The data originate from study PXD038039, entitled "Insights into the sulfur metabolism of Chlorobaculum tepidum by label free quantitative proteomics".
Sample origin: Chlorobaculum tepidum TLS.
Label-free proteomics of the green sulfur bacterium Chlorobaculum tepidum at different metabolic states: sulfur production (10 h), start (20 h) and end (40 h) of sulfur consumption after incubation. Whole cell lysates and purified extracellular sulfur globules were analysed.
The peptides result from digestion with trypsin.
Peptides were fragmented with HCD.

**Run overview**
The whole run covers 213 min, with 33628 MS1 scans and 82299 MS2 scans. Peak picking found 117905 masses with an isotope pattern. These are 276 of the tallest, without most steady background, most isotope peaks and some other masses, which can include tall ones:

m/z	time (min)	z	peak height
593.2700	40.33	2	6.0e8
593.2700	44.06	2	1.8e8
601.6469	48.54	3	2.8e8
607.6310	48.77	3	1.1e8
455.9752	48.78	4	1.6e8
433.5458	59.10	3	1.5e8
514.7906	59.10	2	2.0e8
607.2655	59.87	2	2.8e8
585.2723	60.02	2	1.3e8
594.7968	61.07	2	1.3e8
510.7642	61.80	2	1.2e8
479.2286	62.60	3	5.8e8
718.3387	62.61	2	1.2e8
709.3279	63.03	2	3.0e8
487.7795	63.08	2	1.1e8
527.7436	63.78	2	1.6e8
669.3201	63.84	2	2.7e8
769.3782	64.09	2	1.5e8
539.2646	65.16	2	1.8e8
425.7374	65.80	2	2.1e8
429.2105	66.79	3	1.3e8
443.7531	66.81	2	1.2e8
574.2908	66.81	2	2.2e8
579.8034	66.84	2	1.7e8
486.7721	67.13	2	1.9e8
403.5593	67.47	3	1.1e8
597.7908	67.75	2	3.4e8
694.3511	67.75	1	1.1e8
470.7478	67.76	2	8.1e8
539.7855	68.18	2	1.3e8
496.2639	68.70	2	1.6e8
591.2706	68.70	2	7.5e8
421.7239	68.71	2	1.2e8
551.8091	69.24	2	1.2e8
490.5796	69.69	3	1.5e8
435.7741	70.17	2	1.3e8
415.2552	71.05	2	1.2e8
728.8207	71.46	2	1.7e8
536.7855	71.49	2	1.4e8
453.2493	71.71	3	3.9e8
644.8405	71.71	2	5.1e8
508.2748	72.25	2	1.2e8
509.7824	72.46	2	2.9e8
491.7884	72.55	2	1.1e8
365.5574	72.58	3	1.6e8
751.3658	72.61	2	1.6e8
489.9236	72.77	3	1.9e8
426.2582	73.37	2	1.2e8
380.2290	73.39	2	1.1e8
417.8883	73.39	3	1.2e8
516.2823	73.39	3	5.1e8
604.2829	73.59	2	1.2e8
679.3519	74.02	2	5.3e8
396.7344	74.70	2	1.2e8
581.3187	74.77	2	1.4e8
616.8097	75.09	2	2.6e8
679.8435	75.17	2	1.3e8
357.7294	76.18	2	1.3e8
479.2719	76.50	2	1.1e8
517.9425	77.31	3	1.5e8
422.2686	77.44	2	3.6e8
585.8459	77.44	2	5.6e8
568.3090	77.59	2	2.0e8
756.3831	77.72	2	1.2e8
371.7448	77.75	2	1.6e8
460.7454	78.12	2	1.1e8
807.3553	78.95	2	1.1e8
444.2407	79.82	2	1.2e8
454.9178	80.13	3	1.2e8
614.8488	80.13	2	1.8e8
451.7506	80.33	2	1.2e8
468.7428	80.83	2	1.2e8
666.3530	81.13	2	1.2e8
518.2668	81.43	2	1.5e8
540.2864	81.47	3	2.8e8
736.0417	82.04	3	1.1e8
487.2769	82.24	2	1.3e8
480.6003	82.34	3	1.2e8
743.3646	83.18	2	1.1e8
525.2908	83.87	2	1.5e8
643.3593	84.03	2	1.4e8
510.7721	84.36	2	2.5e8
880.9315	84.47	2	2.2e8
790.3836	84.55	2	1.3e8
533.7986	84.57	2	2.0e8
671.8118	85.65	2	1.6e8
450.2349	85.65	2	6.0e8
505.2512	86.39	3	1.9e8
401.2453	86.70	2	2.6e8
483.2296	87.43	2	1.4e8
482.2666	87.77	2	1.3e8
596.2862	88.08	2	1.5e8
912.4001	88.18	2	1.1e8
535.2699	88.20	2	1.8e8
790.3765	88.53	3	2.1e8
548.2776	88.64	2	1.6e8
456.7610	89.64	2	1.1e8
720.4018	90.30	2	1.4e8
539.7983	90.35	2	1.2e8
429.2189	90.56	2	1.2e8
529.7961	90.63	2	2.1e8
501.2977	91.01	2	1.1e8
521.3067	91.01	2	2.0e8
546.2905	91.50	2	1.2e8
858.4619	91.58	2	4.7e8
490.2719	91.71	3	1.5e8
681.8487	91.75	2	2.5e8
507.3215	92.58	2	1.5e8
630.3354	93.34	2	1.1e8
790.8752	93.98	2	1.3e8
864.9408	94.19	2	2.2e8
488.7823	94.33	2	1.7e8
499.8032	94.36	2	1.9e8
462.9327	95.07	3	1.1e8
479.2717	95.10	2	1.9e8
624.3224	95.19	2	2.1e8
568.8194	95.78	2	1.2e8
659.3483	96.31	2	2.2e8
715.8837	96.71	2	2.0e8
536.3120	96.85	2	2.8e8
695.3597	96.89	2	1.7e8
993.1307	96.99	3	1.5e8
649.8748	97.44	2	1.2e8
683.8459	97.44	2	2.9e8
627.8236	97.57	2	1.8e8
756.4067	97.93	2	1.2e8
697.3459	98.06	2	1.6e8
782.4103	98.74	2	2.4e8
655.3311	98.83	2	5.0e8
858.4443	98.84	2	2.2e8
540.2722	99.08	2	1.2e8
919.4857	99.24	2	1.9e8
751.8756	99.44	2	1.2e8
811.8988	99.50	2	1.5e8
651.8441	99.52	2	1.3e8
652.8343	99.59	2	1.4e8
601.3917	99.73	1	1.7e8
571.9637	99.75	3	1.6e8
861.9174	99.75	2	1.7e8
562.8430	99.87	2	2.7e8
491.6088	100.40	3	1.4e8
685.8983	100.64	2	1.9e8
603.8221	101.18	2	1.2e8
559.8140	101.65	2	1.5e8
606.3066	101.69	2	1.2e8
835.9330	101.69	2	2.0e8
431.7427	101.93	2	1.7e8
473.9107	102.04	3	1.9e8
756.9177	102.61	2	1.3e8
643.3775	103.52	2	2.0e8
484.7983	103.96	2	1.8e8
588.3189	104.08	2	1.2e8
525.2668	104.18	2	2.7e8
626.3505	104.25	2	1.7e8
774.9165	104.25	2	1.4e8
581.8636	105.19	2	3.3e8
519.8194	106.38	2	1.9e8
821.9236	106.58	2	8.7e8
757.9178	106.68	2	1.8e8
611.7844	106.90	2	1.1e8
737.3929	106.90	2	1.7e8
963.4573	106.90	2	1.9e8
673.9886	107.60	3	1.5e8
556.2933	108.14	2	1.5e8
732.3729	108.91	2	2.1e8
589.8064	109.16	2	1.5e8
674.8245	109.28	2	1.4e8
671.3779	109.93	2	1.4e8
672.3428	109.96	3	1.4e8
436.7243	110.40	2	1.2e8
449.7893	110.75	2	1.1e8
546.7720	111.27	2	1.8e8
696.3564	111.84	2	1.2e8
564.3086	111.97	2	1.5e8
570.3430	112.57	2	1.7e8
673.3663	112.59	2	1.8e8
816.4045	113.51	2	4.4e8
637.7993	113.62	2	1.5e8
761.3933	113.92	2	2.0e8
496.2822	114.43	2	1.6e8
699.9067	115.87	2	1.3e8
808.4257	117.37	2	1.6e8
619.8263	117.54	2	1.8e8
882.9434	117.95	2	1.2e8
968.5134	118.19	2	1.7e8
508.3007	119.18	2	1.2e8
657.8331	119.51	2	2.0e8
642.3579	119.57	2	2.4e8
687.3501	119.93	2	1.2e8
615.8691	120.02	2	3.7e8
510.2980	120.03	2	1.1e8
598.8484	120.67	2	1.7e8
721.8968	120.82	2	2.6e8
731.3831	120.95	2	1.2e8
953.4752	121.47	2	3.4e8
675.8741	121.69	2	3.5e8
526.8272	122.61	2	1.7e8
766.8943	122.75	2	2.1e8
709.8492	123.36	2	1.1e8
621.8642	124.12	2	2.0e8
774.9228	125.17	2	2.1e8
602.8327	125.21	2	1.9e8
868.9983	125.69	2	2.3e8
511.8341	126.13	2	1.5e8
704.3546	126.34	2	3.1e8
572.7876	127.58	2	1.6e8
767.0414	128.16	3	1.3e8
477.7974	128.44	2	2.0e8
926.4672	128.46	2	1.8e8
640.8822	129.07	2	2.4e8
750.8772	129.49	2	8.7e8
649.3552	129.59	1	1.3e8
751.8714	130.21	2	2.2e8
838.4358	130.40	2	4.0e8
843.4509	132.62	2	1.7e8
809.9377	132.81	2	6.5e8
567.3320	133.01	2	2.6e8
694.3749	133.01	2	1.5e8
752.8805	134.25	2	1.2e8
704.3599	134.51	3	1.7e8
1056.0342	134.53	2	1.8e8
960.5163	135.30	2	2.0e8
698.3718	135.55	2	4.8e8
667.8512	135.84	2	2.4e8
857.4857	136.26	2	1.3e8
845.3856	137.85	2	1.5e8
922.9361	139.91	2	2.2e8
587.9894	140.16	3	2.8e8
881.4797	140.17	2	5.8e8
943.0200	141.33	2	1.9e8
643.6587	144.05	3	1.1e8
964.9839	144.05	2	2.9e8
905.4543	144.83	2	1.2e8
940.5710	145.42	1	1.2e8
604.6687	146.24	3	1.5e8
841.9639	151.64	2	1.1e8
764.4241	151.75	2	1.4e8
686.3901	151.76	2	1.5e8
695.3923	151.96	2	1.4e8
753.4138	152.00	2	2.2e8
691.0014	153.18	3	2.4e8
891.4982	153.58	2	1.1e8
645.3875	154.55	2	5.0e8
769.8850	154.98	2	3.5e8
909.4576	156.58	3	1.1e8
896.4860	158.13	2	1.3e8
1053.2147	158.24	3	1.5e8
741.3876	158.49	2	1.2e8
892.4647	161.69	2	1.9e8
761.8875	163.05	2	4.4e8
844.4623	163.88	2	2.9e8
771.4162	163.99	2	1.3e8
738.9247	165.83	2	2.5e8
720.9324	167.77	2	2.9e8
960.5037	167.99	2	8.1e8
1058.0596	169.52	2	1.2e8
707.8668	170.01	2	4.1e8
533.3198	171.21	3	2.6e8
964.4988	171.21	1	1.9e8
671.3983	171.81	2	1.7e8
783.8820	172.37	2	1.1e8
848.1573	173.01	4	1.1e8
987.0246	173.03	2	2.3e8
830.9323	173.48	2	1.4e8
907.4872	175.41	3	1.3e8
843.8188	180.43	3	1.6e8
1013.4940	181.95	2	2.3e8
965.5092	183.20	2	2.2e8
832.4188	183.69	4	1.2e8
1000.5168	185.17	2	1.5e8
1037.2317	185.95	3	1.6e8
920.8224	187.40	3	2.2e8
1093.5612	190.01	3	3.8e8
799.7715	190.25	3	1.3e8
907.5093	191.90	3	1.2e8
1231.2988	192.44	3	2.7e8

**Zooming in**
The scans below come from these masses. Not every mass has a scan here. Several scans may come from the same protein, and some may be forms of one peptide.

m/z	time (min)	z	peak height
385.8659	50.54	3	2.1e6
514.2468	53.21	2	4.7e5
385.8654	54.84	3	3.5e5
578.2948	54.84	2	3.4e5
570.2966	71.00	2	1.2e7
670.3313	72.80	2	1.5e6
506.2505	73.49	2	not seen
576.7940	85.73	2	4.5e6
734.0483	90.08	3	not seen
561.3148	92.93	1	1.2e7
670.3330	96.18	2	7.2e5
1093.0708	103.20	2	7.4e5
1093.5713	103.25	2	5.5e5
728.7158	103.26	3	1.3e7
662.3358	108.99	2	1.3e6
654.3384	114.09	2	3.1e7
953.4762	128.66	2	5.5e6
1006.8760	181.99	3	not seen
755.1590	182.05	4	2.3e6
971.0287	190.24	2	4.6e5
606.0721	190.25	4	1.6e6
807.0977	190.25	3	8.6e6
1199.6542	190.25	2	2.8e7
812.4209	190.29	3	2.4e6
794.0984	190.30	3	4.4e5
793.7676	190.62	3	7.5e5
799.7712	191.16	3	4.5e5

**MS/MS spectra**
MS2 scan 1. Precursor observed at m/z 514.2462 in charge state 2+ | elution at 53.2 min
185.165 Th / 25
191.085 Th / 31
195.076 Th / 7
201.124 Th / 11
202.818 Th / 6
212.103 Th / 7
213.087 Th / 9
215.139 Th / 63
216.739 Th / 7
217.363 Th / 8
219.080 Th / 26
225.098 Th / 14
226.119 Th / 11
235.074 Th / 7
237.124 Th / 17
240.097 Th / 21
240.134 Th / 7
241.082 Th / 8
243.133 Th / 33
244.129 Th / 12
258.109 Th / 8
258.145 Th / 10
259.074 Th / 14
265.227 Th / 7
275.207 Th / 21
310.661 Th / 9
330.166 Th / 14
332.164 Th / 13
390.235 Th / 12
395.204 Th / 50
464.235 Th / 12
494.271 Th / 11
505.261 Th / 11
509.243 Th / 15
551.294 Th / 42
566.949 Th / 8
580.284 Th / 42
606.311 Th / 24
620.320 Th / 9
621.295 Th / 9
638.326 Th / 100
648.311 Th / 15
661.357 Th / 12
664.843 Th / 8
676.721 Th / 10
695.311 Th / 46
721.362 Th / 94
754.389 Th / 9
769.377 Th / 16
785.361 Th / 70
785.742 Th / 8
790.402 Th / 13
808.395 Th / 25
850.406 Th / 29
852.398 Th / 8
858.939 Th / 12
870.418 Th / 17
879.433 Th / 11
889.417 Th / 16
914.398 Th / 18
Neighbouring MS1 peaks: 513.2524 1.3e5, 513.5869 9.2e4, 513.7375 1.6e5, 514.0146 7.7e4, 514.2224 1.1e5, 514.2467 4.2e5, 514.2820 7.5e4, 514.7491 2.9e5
Ion assignments: y3 = 395.20; y4 = 494.27; y5 = 551.29; y6 = 638.33; y7 = 785.36; y8 = 914.40; b2 = 243.13; y6-H2O = 620.32; y6-NH3 = 621.30; y6-H2O^2+ = 310.66; y7-CH4SO = 721.36; y8-CH4SO = 850.41; a2 = 215.14; internal SGV-H2O = 226.12; internal SGV = 244.13
Leading candidate: LEM[+15.9949]SGVGYR, 99%
From: Large ribosomal subunit protein uL6 (rplF, Q8KAI6)
Probable co-eluting peptide: IVKDTITYTDDKK, 3+, precursor 513.95. Ions: y2 = 275.21; y3 = 390.24; y4 = 505.26; y5 = 606.31; y6 = 769.38; y7 = 870.42

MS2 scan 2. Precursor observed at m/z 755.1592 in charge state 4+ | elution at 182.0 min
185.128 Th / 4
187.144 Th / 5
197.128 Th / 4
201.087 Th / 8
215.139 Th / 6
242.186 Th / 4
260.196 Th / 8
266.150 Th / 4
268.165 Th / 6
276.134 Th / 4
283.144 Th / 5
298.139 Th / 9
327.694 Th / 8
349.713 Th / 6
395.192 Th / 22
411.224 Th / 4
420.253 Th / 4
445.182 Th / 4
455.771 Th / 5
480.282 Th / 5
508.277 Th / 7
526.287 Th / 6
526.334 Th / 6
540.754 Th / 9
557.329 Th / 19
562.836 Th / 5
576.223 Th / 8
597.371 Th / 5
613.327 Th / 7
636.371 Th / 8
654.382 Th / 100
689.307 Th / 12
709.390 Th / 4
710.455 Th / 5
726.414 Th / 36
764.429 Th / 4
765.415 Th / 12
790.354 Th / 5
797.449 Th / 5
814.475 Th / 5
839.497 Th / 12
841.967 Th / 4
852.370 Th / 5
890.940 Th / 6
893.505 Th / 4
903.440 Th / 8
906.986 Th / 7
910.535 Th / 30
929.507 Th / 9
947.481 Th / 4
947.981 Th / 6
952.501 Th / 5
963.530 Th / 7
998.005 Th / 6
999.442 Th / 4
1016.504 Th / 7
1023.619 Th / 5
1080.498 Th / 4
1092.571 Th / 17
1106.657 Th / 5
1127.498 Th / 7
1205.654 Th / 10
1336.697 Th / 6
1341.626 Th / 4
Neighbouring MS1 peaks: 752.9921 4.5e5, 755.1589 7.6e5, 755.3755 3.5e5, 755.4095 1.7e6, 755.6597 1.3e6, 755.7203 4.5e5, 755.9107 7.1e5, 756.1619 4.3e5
Ion assignments: y2 = 260.20; y5 = 557.33; y6 = 654.38; y6^2+ = 327.69; y8 = 929.51; y9 = 1092.57; y10 = 1205.65; y11 = 1336.70; y15^2+ = 890.94; y16^2+ = 947.48; y17^2+ = 998.01; b2 = 201.09; b6 = 613.33; b7 = 726.41; b8 = 839.50; b8^2+ = 420.25; b9 = 910.54; b9^2+ = 455.77; b10 = 1023.62; b11^2+ = 562.84; b17^2+ = 906.99; b18^2+ = 963.53; y2-H2O = 242.19; y6-H2O = 636.37; y7-H2O = 764.43; y7-NH3 = 765.42; b7-NH3 = 709.39; b9-NH3 = 893.51; b11-H2O = 1106.66; internal LA = 185.13; internal LT-CO = 187.14; internal LT-H2O = 197.13; internal LT = 215.14; internal PPA = 266.15; internal FQ = 276.13; internal PAE = 298.14; internal PPAE = 395.19; internal PAEI = 411.22; internal GYSH = 445.18; internal PPAEI = 508.28; y16^2+ isotope = 947.98
Leading candidate: AELKGNLLALTLGYSHMIYFQPPAEIK, 99%
From: Large ribosomal subunit protein uL6 (rplF, Q8KAI6)

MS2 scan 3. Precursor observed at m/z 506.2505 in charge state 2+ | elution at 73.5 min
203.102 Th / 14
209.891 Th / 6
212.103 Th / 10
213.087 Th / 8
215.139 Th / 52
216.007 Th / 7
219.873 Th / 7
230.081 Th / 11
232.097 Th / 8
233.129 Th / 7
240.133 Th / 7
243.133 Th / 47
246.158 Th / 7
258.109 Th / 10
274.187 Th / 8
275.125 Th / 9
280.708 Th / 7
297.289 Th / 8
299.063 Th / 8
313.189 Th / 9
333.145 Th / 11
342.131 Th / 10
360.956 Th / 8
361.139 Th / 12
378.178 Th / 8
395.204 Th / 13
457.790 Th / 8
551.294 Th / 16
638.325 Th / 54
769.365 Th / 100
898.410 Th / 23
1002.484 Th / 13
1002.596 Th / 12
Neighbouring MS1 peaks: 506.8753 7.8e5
Compared with scan 1, this peptide measures about 15.99 Da lighter. Shared peaks include that scan's b2, y3, y5 and y6. Moved by the same mass: that scan's y7 to 769.37, y8 to 898.41.
Ion assignments: y3 = 395.20; y5 = 551.29; y6 = 638.33; y7 = 769.37; y8 = 898.41; b2 = 243.13; y3-NH3 = 378.18; a2 = 215.14
Leading candidate: LEMSGVGYR, 99%
From: Large ribosomal subunit protein uL6 (rplF, Q8KAI6)

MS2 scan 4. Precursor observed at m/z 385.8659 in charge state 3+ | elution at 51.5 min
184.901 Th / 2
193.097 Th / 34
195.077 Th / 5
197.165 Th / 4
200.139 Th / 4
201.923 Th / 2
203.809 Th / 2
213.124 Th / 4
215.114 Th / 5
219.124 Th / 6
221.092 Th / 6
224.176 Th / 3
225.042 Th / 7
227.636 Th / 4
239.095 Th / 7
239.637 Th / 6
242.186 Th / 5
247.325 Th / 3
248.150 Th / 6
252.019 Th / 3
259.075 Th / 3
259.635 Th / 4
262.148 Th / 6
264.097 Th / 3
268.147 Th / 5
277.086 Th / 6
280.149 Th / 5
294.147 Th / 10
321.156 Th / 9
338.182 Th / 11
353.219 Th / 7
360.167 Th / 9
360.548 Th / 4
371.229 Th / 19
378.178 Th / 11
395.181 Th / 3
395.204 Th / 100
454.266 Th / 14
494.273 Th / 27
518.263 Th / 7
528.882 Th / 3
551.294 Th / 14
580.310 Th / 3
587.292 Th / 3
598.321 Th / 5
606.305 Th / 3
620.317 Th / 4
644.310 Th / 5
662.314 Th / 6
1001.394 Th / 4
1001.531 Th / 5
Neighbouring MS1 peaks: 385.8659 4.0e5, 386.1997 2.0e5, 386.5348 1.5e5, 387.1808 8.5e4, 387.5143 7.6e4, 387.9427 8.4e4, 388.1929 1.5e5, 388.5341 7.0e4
Relative to scan 1, this peptide measures about 128.10 Da heavier. The peaks in common include scan 1's y3, y4 and y5. Moved by the same mass: that scan's b2 to 371.23 (b3 here).
Ion assignments: y2 = 338.18; y3 = 395.20; y4 = 494.27; y5 = 551.29; b2 = 242.19; b3 = 371.23; b4 = 518.26; b4^2+ = 259.64; b6 = 662.31; y2-NH3 = 321.16; y3-NH3 = 378.18; y6-H2O = 620.32; b2-H2O = 224.18; b3-H2O = 353.22; b4-CH4SO = 454.27; b5-H2O = 587.29; b5-H2O^2+ = 294.15; b6-CH4SO = 598.32; b6-H2O = 644.31; internal GY-CO = 193.10; internal GY = 221.09; internal EM[+15.9949]-H2O = 259.08; internal EM[+15.9949] = 277.09
Leading candidate: KLEM[+15.9949]SGVGYR, 99%
From: Large ribosomal subunit protein uL6 (rplF, Q8KAI6)

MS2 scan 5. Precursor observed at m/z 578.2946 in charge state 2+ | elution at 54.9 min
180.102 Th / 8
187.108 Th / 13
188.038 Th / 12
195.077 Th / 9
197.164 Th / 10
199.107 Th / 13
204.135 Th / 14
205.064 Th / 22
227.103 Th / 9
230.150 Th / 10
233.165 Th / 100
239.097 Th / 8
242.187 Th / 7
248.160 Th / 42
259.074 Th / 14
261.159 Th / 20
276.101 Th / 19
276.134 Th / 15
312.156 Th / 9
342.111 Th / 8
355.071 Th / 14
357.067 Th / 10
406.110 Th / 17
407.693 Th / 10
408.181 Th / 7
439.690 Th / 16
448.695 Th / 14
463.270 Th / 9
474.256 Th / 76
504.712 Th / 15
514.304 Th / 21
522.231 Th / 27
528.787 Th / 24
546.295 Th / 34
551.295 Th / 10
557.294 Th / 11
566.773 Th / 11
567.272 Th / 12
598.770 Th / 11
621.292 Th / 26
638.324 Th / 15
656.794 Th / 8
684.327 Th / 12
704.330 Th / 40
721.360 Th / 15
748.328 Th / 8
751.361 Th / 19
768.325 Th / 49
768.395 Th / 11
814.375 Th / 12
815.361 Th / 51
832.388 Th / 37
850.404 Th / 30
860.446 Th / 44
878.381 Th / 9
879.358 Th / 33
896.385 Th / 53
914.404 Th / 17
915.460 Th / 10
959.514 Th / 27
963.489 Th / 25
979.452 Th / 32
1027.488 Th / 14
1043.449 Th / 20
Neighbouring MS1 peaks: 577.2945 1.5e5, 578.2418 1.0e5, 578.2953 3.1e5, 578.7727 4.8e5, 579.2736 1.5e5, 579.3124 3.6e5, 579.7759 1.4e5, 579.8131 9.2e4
Relative to scan 1, the neutral mass is about 128.10 Da heavier. The peaks in common include that scan's y5, y6 and y8.
Ion assignments: y5 = 551.30; y6 = 638.32; y8 = 914.40; y9 = 1027.49; b2 = 242.19; y7-CH4SO = 721.36; y8-CH4SO = 850.40; y9-CH4SO = 963.49; p-CH4SO^2+ = 546.30
Leading candidate: KLEM[+15.9949]SGVGYR, 90%
From: Large ribosomal subunit protein uL6 (rplF, Q8KAI6)
Probable co-eluting peptide: IFQM[+15.9949]M[+15.9949]PETK, 2+, precursor 578.77. Ions: y2 = 248.16; b2 = 261.16; y4 = 474.26; y5 = 621.29; y6 = 768.33; y7 = 896.39; y8 = 1043.45

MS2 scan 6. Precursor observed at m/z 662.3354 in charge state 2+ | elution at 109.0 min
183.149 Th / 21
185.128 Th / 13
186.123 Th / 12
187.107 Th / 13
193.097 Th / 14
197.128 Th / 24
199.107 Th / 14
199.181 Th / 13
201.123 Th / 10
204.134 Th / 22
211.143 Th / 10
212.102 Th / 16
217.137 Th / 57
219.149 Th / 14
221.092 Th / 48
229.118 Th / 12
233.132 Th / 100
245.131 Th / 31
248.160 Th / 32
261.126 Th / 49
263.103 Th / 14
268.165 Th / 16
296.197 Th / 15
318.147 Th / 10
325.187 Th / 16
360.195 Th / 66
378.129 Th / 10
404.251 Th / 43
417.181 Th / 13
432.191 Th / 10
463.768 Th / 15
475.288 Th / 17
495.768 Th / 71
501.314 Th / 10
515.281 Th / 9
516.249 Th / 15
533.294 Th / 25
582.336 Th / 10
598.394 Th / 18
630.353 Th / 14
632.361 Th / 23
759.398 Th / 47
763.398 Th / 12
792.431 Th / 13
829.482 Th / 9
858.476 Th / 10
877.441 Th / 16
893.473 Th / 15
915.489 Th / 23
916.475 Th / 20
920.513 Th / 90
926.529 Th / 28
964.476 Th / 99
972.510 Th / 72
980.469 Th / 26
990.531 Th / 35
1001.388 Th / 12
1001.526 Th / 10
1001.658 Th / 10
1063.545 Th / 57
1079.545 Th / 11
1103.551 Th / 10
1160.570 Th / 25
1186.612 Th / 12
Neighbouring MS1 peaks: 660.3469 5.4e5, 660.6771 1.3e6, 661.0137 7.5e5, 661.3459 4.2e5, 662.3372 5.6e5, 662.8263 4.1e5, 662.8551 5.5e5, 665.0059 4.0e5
Ion assignments: y2 = 248.16; y4 = 404.25; y5 = 533.29; y6 = 632.36; y7 = 763.40; y8 = 877.44; y9 = 964.48; y10 = 1063.55; b2 = 261.13; b3 = 360.20; y5-H2O = 515.28; b2-CH4SO = 197.13; b3-CH4SO = 296.20; a2 = 233.13; internal MVEG = 417.18; internal VSNM = 432.19
Leading candidate: M[+15.9949]LVSNMVEGVTK, 99%
From: Large ribosomal subunit protein uL6 (rplF, Q8KAI6)
Probable co-eluting peptide: YGMGGVEELVNR, 2+, precursor 662.32. Ions: b2 = 221.09; y4 = 501.31; y5 = 630.35; y6 = 759.40; y8 = 915.49; y9 = 972.51; y10 = 1103.55; y11 = 1160.57

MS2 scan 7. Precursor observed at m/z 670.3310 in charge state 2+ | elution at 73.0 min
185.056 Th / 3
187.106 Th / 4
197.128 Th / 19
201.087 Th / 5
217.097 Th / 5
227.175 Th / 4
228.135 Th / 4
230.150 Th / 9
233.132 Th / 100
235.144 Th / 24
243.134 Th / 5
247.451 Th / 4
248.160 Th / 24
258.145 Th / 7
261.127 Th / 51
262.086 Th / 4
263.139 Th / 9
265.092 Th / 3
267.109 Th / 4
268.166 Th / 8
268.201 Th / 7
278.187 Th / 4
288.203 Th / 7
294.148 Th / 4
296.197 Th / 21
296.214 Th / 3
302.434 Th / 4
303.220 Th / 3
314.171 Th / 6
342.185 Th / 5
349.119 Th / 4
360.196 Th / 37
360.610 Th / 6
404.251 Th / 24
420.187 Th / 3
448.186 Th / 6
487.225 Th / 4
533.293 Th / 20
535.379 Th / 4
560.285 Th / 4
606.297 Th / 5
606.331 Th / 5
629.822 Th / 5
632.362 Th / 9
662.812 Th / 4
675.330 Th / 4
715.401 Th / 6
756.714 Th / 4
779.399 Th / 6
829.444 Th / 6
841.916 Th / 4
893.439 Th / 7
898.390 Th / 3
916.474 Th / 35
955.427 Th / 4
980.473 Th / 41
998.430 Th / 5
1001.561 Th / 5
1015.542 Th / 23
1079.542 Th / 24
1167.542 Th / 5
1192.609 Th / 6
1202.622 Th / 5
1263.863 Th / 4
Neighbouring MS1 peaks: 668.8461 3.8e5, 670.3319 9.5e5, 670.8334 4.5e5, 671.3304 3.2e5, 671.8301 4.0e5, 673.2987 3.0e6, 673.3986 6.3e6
Compared with scan 6, this peptide measures about 15.99 Da heavier. The peaks in common include that scan's b2, b3, y2, y4, y5 and y6. Shifted by that mass: that scan's y7 to 779.40, y8 to 893.44, y9 to 980.47, y10 to 1079.54.
Ion assignments: y2 = 248.16; y4 = 404.25; y5 = 533.29; y6 = 632.36; y7 = 779.40; y8 = 893.44; y9 = 980.47; y10 = 1079.54; b2 = 261.13; b3 = 360.20; y2-H2O = 230.15; y7-CH4SO = 715.40; y8-CH4SO = 829.44; y9-CH4SO = 916.47; y10-CH4SO = 1015.54; b2-CH4SO = 197.13; b3-CH4SO = 296.20; b3-H2O = 342.19; a2 = 233.13; internal VS = 187.11; internal GVT = 258.15; internal NM[+15.9949] = 262.09; internal SNM[+15.9949] = 349.12; internal VSNM[+15.9949] = 448.19
Leading candidate: M[+15.9949]LVSNM[+15.9949]VEGVTK, 99%
From: Large ribosomal subunit protein uL6 (rplF, Q8KAI6)

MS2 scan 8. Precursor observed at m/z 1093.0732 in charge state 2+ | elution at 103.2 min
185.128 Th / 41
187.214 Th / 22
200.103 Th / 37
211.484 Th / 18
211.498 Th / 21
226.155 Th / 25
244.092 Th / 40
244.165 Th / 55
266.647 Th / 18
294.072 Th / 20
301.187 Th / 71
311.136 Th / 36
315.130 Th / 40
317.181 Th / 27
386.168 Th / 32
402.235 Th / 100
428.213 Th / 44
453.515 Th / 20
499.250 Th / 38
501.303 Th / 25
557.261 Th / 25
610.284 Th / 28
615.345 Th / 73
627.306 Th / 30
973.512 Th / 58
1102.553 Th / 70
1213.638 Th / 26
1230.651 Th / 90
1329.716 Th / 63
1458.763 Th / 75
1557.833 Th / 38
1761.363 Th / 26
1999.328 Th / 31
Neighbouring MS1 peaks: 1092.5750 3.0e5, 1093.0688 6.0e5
Ion assignments: y2 = 244.17; y3 = 301.19; y4 = 402.24; y5 = 501.30; y6 = 615.35; y9 = 973.51; y10 = 1102.55; y11 = 1230.65; y12 = 1329.72; y13 = 1458.76; y14 = 1557.83; b2 = 185.13; b4 = 428.21; b5 = 499.25; b6 = 627.31; y2-H2O = 226.16; b6-NH3 = 610.28; internal QA = 200.10; internal DQ = 244.09; internal ADQ = 315.13; internal ADQA = 386.17
Leading candidate: LADQAQVEVKENMINVTGPK via the M+1 peak, 99%
From: Large ribosomal subunit protein uL6 (rplF, Q8KAI6)

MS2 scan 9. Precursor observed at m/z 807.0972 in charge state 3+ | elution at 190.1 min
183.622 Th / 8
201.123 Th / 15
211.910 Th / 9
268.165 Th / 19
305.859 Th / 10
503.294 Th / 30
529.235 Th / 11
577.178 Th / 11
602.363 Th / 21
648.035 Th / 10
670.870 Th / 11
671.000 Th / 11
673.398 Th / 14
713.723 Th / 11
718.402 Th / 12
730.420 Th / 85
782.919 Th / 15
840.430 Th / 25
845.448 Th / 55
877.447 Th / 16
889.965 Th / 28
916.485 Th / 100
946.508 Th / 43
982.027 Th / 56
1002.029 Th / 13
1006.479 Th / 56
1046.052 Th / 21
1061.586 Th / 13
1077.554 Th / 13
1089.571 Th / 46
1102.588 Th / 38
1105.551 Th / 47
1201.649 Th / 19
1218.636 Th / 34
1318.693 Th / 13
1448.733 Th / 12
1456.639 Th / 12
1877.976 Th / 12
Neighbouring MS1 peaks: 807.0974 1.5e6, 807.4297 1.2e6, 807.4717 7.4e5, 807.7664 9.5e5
Ion assignments: y4 = 503.29; y5 = 602.36; y6 = 673.40; y7 = 730.42; y8 = 845.45; y9 = 916.49; y11 = 1102.59; y12 = 1201.65; y15^2+ = 782.92; y16^2+ = 840.43; y17^2+ = 889.97; y18^2+ = 946.51; y19^2+ = 982.03; y20^2+ = 1046.05; y21^2+ = 1089.57; b10 = 1006.48; b11 = 1105.55; b12 = 1218.64; a11 = 1077.55; internal LS = 201.12
Leading candidate: GALSQALVDEVIVSVADGAVTVQR, carrying a sodium ion in place of a proton (+21.982 Da) at an undetermined site, 90%
From: Large ribosomal subunit protein uL6 (rplF, Q8KAI6)

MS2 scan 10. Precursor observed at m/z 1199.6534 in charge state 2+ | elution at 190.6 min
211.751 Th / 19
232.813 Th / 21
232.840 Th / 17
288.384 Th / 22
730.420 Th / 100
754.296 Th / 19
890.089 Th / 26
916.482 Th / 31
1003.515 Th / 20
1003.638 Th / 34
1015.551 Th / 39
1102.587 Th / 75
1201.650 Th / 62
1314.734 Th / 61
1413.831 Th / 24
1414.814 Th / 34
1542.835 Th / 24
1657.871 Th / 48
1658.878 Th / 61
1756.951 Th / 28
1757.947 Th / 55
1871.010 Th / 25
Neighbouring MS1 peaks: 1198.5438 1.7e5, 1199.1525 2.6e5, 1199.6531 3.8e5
Ion assignments: y7 = 730.42; y9 = 916.48; y10 = 1015.55; y11 = 1102.59; y12 = 1201.65; y13 = 1314.73; y15 = 1542.84; y16 = 1657.87; y17 = 1756.95; y16 isotope = 1658.88; y17 isotope = 1757.95
Leading candidate: GALSQALVDEVIVSVADGAVTVQR via the M+1 peak, 90%
From: Large ribosomal subunit protein uL6 (rplF, Q8KAI6)

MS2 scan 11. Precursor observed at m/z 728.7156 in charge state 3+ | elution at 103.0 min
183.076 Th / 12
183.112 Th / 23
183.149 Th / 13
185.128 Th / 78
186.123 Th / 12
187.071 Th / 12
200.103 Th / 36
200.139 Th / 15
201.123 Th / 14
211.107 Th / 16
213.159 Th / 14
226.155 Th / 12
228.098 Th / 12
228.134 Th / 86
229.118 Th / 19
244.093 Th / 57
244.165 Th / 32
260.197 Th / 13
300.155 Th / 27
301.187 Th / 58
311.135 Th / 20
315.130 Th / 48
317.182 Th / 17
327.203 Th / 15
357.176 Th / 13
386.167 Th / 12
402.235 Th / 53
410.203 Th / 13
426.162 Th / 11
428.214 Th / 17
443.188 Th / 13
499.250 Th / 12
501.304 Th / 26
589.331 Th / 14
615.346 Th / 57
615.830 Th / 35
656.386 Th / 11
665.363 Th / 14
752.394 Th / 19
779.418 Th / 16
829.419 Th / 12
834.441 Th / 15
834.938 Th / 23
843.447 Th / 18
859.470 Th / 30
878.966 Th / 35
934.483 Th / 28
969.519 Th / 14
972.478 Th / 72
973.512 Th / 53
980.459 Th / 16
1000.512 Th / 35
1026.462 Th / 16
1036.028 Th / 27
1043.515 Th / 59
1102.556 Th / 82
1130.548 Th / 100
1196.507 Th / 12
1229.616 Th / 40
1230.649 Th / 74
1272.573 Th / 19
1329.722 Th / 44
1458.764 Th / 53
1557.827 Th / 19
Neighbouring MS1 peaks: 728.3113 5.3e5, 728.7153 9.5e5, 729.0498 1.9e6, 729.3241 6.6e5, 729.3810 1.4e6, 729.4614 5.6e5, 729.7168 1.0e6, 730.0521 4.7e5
Ion assignments: y2 = 244.17; y3 = 301.19; y4 = 402.24; y5 = 501.30; y6 = 615.35; y8 = 859.47; y9 = 973.51; y10 = 1102.56; y11 = 1230.65; y11^2+ = 615.83; y12 = 1329.72; y12^2+ = 665.36; y13 = 1458.76; y14 = 1557.83; y14^2+ = 779.42; y15^2+ = 843.45; y16^2+ = 878.97; y18^2+ = 1000.51; y19^2+ = 1036.03; b2 = 185.13; b3 = 300.16; b4 = 428.21; b5 = 499.25; y2-H2O = 226.16; y15-H2O^2+ = 834.44; y15-NH3^2+ = 834.94; y17-NH3^2+ = 934.48; b4-H2O = 410.20; internal VT-H2O = 183.11; internal AD = 187.07; internal QA = 200.10; internal QV-CO = 200.14; internal VT = 201.12; internal VE-H2O = 211.11; internal QV = 228.13; internal VE = 229.12; internal DQ = 244.09; internal ADQ = 315.13; internal INV = 327.20; internal QVE = 357.18; internal ADQA = 386.17; internal DQAQ = 443.19
Leading candidate: LADQAQVEVKENMINVTGPK, 99%
From: Large ribosomal subunit protein uL6 (rplF, Q8KAI6)

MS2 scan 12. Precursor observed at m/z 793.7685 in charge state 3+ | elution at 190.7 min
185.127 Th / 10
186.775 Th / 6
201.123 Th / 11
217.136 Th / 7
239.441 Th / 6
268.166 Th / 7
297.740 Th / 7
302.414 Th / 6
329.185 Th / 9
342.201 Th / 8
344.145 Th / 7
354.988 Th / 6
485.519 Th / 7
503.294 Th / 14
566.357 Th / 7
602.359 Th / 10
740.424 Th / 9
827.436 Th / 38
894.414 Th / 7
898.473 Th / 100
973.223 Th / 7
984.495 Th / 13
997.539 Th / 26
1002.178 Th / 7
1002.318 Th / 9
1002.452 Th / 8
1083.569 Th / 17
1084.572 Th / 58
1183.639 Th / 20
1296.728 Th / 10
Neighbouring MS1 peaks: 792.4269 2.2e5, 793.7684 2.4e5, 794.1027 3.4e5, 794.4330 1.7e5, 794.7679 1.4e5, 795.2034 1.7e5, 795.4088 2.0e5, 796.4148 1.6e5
Ion assignments: y4 = 503.29; y5 = 602.36; y8 = 827.44; y9 = 898.47; y10 = 997.54; y11 = 1084.57; y12 = 1183.64; y13 = 1296.73; b4 = 329.19; b8 = 740.42; b10 = 984.50; b11 = 1083.57; internal AL = 185.13; internal LS = 201.12; internal EVI = 342.20; internal VDE = 344.15
Leading candidate: GALSQALVDEVIVSVAD[-18.0106]GAVTVQR, 40%
From: Large ribosomal subunit protein uL6 (rplF, Q8KAI6), if the peptide is right

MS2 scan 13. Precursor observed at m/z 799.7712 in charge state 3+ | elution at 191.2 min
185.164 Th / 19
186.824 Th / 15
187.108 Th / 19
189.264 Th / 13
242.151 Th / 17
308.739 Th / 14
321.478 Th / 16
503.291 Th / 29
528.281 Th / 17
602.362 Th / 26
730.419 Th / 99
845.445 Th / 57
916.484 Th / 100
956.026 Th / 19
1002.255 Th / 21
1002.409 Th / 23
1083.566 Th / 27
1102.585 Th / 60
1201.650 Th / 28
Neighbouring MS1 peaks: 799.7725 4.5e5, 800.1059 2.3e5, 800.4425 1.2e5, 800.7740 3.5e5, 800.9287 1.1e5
Relative to scan 9, this peptide measures about 21.98 Da lighter. The peaks in common include that scan's y4, y5, y7, y8, y9, y11 and y12. Moved by the same mass: that scan's b11 to 1083.57.
Ion assignments: y4 = 503.29; y5 = 602.36; y7 = 730.42; y8 = 845.45; y9 = 916.48; y11 = 1102.59; y12 = 1201.65; b3 = 242.15; b6 = 528.28; b11 = 1083.57; internal VS = 187.11
Leading candidate: GALSQALVDEVIVSVADGAVTVQR, 90%
From: Large ribosomal subunit protein uL6 (rplF, Q8KAI6)

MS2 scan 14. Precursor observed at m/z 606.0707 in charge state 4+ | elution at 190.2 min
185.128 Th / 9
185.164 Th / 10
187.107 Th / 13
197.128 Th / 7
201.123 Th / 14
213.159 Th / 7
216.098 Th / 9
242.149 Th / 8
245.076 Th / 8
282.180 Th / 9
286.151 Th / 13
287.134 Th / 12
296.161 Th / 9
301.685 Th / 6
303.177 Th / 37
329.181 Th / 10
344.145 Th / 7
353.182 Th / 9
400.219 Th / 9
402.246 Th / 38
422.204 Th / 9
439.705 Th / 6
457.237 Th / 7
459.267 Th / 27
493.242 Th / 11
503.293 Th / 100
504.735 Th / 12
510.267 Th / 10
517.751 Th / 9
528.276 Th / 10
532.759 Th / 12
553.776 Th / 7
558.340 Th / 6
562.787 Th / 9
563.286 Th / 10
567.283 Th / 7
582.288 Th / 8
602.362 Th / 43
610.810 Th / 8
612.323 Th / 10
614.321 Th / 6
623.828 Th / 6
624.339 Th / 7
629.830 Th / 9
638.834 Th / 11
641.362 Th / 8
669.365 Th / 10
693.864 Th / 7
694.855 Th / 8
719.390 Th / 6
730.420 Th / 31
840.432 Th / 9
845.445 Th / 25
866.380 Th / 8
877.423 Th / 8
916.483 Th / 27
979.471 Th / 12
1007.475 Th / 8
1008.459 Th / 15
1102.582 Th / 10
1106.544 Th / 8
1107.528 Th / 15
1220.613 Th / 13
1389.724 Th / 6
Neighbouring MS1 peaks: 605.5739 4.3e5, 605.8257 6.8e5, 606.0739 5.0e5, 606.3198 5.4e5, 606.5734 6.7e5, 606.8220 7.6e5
Compared with scan 13, the neutral mass is about 23.96 Da heavier. Recurring here: that scan's b3, b6, y4, y5, y7, y8, y9 and y11. Shifted by that mass: scan 13's b11 to 1107.53.
Ion assignments: y2 = 303.18; y3 = 402.25; y4 = 503.29; y5 = 602.36; y5^2+ = 301.69; y7 = 730.42; y8 = 845.45; y9 = 916.48; y11 = 1102.58; b3 = 242.15; b4 = 329.18; b5 = 457.24; b6 = 528.28; b7 = 641.36; b10 = 1008.46; b11 = 1107.53; b12 = 1220.61; y2-NH3 = 286.15; b6-H2O = 510.27; b7-NH3 = 624.34; internal AL = 185.13; internal LV-CO = 185.16; internal VS = 187.11; internal LS = 201.12; internal LV = 213.16; internal SQ = 216.10; internal SQA = 287.13; internal ALSQ = 400.22
Leading candidate: GALSQALVDEVIVSVADGAVTVQR and an aluminium ion in place of three protons (+23.958 Da), position not fixed by the fragments, 90%
From: Large ribosomal subunit protein uL6 (rplF, Q8KAI6)

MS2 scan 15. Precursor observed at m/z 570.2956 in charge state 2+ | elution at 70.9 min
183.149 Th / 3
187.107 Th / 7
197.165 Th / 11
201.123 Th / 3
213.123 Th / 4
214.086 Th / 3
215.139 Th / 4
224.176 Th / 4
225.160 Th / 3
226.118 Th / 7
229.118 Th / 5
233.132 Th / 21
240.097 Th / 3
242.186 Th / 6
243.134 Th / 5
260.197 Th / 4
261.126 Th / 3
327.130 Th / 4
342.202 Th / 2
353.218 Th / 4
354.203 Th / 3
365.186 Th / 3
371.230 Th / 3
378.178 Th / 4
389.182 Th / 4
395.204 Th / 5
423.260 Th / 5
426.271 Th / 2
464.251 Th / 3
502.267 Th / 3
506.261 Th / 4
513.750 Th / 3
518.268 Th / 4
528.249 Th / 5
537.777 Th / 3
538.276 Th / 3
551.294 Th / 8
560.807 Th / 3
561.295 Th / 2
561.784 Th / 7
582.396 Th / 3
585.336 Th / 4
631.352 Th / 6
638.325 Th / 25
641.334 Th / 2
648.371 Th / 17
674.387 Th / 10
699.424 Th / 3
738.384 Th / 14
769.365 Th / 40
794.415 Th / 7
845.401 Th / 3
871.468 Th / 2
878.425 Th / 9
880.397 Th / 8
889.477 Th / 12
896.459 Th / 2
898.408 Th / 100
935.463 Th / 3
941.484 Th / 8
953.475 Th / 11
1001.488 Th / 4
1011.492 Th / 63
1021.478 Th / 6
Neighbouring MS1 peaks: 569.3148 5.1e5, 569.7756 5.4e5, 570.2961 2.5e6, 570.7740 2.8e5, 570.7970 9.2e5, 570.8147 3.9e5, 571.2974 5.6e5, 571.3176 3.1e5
Against scan 5, the neutral mass is about 16.00 Da lighter. Recurring here: scan 5's b2, y5 and y6. Moved by the same mass: scan 5's y8 to 898.41, y9 to 1011.49.
Ion assignments: y3 = 395.20; y5 = 551.29; y6 = 638.33; y7 = 769.37; y8 = 898.41; y9 = 1011.49; b2 = 242.19; b3 = 371.23; b4 = 502.27; y3-NH3 = 378.18; y8-H2O = 880.40; b2-H2O = 224.18; b2-NH3 = 225.16; b3-H2O = 353.22; b3-NH3 = 354.20; p-H2O^2+ = 561.30; p-NH3^2+ = 561.78; internal LE-CO = 215.14; internal LE = 243.13
Leading candidate: KLEMSGVGYR, 99%
From: Large ribosomal subunit protein uL6 (rplF, Q8KAI6)
Probable co-eluting peptide: SVGGTPIYM[+15.9949]AK, 2+, precursor 570.29. Ions: b2 = 187.11; y3 = 365.19; y4 = 528.25; y5 = 641.33; y6 = 738.38; y8 = 896.46; y9 = 953.48

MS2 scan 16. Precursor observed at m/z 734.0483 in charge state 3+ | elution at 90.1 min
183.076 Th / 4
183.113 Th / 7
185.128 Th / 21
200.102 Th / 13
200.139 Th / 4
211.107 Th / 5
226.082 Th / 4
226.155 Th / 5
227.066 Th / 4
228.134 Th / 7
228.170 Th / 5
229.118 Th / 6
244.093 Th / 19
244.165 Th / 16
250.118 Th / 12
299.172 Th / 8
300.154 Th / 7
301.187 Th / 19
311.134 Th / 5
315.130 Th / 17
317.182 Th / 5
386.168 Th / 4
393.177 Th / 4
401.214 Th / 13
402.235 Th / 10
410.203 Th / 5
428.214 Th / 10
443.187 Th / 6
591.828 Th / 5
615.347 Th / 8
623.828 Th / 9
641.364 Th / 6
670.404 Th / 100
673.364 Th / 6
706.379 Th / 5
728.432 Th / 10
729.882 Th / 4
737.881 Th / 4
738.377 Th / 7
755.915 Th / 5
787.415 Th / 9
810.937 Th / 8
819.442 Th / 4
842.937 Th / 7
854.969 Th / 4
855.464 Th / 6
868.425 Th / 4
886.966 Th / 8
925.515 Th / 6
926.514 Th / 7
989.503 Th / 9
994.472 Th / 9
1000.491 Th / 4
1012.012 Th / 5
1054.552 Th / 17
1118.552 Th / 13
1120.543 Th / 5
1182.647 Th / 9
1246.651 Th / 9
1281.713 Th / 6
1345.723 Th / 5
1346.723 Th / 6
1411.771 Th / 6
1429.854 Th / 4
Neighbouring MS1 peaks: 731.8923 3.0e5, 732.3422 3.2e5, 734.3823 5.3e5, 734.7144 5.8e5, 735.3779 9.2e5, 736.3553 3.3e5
Compared with scan 11, the neutral mass is about 16.00 Da heavier. Shared peaks include scan 11's b2, b3, b4, y2, y3, y4 and y6. Moved by the same mass, divided by the ion's charge: that scan's y9 to 989.50, y10 to 1118.55, y11 to 1246.65, y11^2+ to 623.83, y12 to 1345.72.
Ion assignments: y2 = 244.17; y3 = 301.19; y4 = 402.24; y6 = 615.35; y7 = 728.43; y9 = 989.50; y10 = 1118.55; y11 = 1246.65; y11^2+ = 623.83; y12 = 1345.72; y12^2+ = 673.36; y13^2+ = 737.88; y14^2+ = 787.42; y16^2+ = 886.97; b2 = 185.13; b3 = 300.15; b4 = 428.21; y2-H2O = 226.16; y6-H2O^2+ = 299.17; y9-CH4SO = 925.52; y10-CH4SO = 1054.55; y11-CH4SO = 1182.65; y11-CH4SO^2+ = 591.83; y12-CH4SO = 1281.71; y12-CH4SO^2+ = 641.36; y15-NH3^2+ = 842.94; y16-CH4SO^2+ = 854.97; b4-H2O = 410.20; internal ADQ = 315.13; internal ADQA = 386.17; internal DQAQ = 443.19; y13^2+ isotope = 738.38; y16-CH4SO^2+ isotope = 855.46; y9-CH4SO isotope = 926.51; y12 isotope = 1346.72
Leading candidate: LADQAQVEVKENM[+15.9949]INVTGPK, 99%
From: Large ribosomal subunit protein uL6 (rplF, Q8KAI6)

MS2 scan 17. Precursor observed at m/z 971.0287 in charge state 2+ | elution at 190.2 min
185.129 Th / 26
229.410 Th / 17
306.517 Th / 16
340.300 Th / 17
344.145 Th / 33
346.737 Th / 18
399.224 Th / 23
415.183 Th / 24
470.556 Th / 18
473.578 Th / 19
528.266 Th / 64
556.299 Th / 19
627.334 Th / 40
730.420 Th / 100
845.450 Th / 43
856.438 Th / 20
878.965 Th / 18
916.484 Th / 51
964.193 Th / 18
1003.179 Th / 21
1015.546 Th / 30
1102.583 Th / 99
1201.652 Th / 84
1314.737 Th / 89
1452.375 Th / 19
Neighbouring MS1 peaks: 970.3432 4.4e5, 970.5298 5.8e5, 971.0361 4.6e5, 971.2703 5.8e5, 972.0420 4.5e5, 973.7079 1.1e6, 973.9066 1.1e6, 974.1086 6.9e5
Against scan 13, this peptide measures about 456.25 Da lighter. Shared peaks include that scan's y7, y8, y9, y11 and y12.
Ion assignments: y7 = 730.42; y8 = 845.45; y9 = 916.48; y10 = 1015.55; y11 = 1102.58; y12 = 1201.65; y13 = 1314.74; b2 = 185.13; b4 = 399.22; b5 = 528.27; b6 = 627.33; internal VDE = 344.15
Leading candidate: ALVDEVIVSVADGAVTVQR, 90%
From: Large ribosomal subunit protein uL6 (rplF, Q8KAI6)

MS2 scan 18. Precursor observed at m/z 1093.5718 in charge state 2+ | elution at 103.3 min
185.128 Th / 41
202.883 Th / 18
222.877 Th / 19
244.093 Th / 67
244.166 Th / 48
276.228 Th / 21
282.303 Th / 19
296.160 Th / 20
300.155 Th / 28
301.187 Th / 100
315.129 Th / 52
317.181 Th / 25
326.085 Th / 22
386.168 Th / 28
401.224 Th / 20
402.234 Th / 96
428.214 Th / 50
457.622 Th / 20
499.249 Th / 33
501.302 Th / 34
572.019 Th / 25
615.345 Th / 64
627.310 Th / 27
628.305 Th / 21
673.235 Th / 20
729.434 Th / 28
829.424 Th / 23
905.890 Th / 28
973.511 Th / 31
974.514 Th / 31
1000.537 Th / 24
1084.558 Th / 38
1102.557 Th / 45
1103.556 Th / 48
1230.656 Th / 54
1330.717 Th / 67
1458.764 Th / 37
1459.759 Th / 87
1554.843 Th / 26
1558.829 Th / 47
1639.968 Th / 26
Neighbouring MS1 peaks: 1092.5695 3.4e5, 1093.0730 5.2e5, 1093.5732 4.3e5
Ion assignments: y2 = 244.17; y3 = 301.19; y4 = 402.23; y5 = 501.30; y6 = 615.35; y9 = 973.51; y10 = 1102.56; y11 = 1230.66; y13 = 1458.76; b2 = 185.13; b3 = 300.16; b4 = 428.21; b5 = 499.25; b6 = 627.31; internal DQ = 244.09; internal ADQ = 315.13; internal ADQA = 386.17; y9 isotope = 974.51; y10 isotope = 1103.56; y13 isotope = 1459.76
Leading candidate: LADQAQVEVKENMINVTGPK via the M+2 peak, 99%
From: Large ribosomal subunit protein uL6 (rplF, Q8KAI6)

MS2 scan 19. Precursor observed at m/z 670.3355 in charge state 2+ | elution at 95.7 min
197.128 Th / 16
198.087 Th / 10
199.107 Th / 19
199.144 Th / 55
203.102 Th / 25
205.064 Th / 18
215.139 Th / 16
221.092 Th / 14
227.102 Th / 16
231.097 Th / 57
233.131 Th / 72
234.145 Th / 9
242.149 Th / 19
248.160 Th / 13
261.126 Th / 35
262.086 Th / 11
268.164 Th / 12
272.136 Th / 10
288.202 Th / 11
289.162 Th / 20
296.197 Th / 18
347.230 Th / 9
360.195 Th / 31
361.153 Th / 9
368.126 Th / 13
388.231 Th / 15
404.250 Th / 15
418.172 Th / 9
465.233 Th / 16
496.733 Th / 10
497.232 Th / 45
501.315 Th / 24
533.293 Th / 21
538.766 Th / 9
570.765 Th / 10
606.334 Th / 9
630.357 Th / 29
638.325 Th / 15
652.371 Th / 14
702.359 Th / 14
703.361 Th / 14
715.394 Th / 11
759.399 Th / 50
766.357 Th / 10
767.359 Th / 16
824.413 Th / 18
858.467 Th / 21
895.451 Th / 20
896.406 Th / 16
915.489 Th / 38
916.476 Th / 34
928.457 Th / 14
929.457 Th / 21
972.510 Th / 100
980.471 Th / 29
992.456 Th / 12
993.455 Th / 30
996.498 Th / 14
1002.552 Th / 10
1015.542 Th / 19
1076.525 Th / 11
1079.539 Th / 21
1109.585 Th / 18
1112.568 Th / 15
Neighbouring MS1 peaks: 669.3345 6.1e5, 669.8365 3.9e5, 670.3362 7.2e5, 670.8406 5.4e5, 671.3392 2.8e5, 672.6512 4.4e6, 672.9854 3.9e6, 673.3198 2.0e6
Same precursor as scan 7, but 23 min later. Shared peaks include scan 7's b2, b3, y2, y4, y5, y9 and y10.
Ion assignments: y2 = 248.16; y3 = 347.23; y4 = 404.25; y5 = 533.29; y9 = 980.47; y10 = 1079.54; b2 = 261.13; b3 = 360.20; y7-CH4SO = 715.39; y9-CH4SO = 916.48; y10-CH4SO = 1015.54; b2-CH4SO = 197.13; b3-CH4SO = 296.20; a2 = 233.13; internal NM[+15.9949]V = 361.15
Leading candidate: M[+15.9949]LVSNM[+15.9949]VEGVTK, 99%
From: Large ribosomal subunit protein uL6 (rplF, Q8KAI6)

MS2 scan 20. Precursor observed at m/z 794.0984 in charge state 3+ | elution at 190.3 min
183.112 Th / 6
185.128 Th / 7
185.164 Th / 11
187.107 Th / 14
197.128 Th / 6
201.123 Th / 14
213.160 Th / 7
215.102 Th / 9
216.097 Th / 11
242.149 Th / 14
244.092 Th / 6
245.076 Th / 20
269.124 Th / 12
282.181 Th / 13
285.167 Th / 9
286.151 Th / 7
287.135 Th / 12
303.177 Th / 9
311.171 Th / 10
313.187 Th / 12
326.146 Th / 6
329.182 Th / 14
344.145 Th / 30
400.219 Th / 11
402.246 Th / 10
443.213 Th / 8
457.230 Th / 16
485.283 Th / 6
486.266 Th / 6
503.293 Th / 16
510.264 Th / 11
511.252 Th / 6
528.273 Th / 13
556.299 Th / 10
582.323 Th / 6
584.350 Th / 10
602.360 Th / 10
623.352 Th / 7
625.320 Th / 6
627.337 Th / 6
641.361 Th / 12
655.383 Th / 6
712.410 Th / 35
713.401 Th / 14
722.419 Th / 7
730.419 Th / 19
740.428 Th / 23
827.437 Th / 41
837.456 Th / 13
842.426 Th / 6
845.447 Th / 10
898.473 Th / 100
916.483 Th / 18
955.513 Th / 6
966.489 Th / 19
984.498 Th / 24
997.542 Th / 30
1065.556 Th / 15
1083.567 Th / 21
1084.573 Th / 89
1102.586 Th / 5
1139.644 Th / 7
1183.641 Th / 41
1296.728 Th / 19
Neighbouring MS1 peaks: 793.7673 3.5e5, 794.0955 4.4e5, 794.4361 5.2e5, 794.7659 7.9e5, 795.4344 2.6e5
Ion assignments: none made
Leading candidate: unidentified

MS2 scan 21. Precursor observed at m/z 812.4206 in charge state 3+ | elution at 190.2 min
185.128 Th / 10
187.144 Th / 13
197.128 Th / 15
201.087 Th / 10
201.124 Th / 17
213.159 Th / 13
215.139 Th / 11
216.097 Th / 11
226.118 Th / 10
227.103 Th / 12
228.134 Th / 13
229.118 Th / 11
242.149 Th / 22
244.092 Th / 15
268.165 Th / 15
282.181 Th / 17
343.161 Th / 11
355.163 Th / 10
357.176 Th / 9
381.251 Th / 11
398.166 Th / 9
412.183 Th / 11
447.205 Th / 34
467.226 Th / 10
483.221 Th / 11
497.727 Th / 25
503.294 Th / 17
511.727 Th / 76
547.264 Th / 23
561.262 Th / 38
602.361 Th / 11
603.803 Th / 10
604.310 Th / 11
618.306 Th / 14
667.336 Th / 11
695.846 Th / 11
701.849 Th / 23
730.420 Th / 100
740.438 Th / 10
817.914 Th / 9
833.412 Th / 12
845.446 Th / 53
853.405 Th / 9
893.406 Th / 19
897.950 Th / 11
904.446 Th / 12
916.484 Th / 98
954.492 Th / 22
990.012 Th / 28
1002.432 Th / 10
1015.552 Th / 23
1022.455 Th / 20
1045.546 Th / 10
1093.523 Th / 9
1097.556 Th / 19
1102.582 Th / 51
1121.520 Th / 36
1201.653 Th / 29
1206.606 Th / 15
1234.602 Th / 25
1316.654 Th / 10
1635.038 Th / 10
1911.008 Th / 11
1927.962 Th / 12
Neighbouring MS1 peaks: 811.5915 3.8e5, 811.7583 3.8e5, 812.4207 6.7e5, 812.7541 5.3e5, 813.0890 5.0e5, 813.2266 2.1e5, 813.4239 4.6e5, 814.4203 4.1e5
Against scan 13, the neutral mass is about 37.95 Da heavier. The peaks in common include that scan's b3, y4, y5, y7, y8, y9, y11 and y12. Moved by the same mass: scan 13's b11 to 1121.52.
Ion assignments: y4 = 503.29; y5 = 602.36; y7 = 730.42; y8 = 845.45; y9 = 916.48; y10 = 1015.55; y11 = 1102.58; y12 = 1201.65; y17^2+ = 897.95; y18^2+ = 954.49; y19^2+ = 990.01; y21^2+ = 1097.56; b3 = 242.15; b8 = 740.44; b9 = 893.41; b10 = 1022.46; b11 = 1121.52; b12 = 1234.60; b13-NH3 = 1316.65; a11 = 1093.52; a12 = 1206.61; internal AL = 185.13; internal LS = 201.12; internal LV = 213.16; internal SQ = 216.10; internal VQ = 228.13; internal EV = 229.12; internal ADG = 244.09; internal VADG = 343.16
Leading candidate: GALSQALVDEVIVSVADGAVTVQR and a calcium ion in place of two protons (+37.947 Da), position not fixed by the fragments, 90%
From: Large ribosomal subunit protein uL6 (rplF, Q8KAI6)

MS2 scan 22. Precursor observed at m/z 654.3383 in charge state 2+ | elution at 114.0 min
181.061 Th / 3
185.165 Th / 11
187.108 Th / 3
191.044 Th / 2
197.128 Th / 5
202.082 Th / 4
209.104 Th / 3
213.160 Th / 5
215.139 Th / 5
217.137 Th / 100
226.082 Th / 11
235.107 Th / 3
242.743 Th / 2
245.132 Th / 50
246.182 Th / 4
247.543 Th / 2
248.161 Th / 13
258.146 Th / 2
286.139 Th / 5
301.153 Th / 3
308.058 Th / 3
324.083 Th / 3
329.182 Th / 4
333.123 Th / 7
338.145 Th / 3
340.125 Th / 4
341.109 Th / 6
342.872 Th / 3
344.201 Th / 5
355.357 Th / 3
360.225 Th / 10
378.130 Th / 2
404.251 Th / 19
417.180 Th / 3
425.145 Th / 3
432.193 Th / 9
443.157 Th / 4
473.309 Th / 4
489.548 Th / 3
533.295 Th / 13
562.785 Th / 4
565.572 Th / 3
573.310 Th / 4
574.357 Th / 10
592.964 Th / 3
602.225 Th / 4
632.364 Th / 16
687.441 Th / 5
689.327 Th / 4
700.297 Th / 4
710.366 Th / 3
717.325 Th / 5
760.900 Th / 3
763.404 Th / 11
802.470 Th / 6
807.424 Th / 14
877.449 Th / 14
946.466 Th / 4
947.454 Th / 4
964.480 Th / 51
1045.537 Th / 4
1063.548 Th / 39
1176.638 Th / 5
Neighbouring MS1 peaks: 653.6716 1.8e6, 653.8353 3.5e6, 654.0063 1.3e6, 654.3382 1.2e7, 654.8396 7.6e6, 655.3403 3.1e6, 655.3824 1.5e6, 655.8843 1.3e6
Compared with scan 6, the neutral mass is about 15.99 Da lighter. The peaks in common include that scan's y2, y4, y5, y6, y7, y8, y9 and y10. Moved by the same mass: scan 6's b2 to 245.13, b3 to 344.20.
Ion assignments: y2 = 248.16; y4 = 404.25; y5 = 533.30; y6 = 632.36; y7 = 763.40; y8 = 877.45; y9 = 964.48; y10 = 1063.55; y11 = 1176.64; b2 = 245.13; b3 = 344.20; y9-H2O = 946.47; y9-NH3 = 947.45; y10-H2O = 1045.54; a2 = 217.14; internal LV-CO = 185.17; internal VS = 187.11; internal SN = 202.08; internal LV = 213.16; internal GVT = 258.15; internal VEG = 286.14; internal VSN = 301.15; internal SNM = 333.12; internal MVEG = 417.18; internal VSNM = 432.19
Leading candidate: MLVSNMVEGVTK, 99%
From: Large ribosomal subunit protein uL6 (rplF, Q8KAI6)
Probable co-eluting peptide: QNDFDITINVK, 2+, precursor 653.84. Ions: y2 = 246.18; y3 = 360.23; y4 = 473.31; y5 = 574.36; y6 = 687.44; y7 = 802.47

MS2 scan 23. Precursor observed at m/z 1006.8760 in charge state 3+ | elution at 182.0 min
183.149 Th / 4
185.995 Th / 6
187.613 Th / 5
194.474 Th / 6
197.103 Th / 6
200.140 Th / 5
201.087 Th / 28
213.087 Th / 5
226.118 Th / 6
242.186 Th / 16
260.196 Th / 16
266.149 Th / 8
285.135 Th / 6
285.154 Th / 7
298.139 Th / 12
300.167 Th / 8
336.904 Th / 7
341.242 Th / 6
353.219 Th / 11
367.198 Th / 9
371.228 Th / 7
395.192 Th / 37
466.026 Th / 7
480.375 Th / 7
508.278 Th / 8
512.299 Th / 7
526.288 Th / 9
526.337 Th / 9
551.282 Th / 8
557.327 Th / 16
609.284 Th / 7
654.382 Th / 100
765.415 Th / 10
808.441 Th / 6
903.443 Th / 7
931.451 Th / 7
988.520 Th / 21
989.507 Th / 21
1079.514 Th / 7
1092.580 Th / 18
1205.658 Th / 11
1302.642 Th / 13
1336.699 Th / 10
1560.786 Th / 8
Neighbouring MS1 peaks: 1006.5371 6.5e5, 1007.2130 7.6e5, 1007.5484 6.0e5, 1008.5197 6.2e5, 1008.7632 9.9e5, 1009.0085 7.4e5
Ion assignments: y2 = 260.20; y5 = 557.33; y6 = 654.38; y9 = 1092.58; y10 = 1205.66; y11 = 1336.70; y13 = 1560.79; b2 = 201.09; y2-H2O = 242.19; y3-H2O = 371.23; y7-NH3 = 765.42; internal QP = 226.12; internal PPA = 266.15; internal GNL = 285.15; internal PAE = 298.14; internal KGN = 300.17; internal PPAE = 395.19; internal PPAEI = 508.28
Leading candidate: AELKGNLLALTLGYSHMIYFQPPAEIK via the M+1 peak, 85%; AELKGN[+0.9840]LLALTLGYSHMIYFQPPAEIK, 5%
The extra dalton could be deamidation or an isotope peak.
From: Large ribosomal subunit protein uL6 (rplF, Q8KAI6)

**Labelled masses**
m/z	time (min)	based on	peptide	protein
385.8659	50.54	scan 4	KLEM[+15.9949]SGVGYR	rplF
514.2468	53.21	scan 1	LEM[+15.9949]SGVGYR	rplF
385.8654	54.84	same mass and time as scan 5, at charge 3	KLEM[+15.9949]SGVGYR	rplF
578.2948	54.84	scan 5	KLEM[+15.9949]SGVGYR	rplF
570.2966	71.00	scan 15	KLEMSGVGYR	rplF
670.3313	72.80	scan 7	M[+15.9949]LVSNM[+15.9949]VEGVTK	rplF
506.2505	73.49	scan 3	LEMSGVGYR	rplF
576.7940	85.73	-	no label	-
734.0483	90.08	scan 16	LADQAQVEVKENM[+15.9949]INVTGPK	rplF
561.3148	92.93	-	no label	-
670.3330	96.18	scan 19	M[+15.9949]LVSNM[+15.9949]VEGVTK	rplF
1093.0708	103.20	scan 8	LADQAQVEVKENMINVTGPK via the M+1 peak	rplF
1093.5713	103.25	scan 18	LADQAQVEVKENMINVTGPK via the M+2 peak	rplF
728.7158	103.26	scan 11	LADQAQVEVKENMINVTGPK	rplF
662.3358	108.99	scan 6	M[+15.9949]LVSNMVEGVTK	rplF
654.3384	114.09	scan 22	MLVSNMVEGVTK	rplF
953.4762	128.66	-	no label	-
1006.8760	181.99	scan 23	AELKGNLLALTLGYSHMIYFQPPAEIK via the M+1 peak	rplF
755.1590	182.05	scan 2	AELKGNLLALTLGYSHMIYFQPPAEIK	rplF
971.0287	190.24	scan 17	ALVDEVIVSVADGAVTVQR	rplF
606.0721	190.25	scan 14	GALSQALVDEVIVSVADGAVTVQR with an aluminium ion in place of three protons (+23.958 Da); the site is not settled	rplF
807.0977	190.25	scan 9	GALSQALVDEVIVSVADGAVTVQR plus a sodium ion in place of a proton (+21.982 Da), site not determined	rplF
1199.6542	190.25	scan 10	GALSQALVDEVIVSVADGAVTVQR via the M+1 peak	rplF
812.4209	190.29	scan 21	GALSQALVDEVIVSVADGAVTVQR with a calcium ion in place of two protons (+37.947 Da) (unlocalised)	rplF
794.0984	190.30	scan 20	no label	-
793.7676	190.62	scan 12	GALSQALVDEVIVSVAD[-18.0106]GAVTVQR (only a guess)	rplF, if the peptide is right
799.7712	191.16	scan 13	GALSQALVDEVIVSVADGAVTVQR	rplF

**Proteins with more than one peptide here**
- Scans 1, 2, 3, 4, 5, 6, 7, 8, 9, 10, 11, 13, 14, 15, 16, 17, 18, 19, 21, 22 and 23: 7 peptides of Large ribosomal subunit protein uL6 (rplF, Q8KAI6). These scans cover residues 11-54, 70-81 and 86-122 of its 179 residues. Scan 12 may belong here too.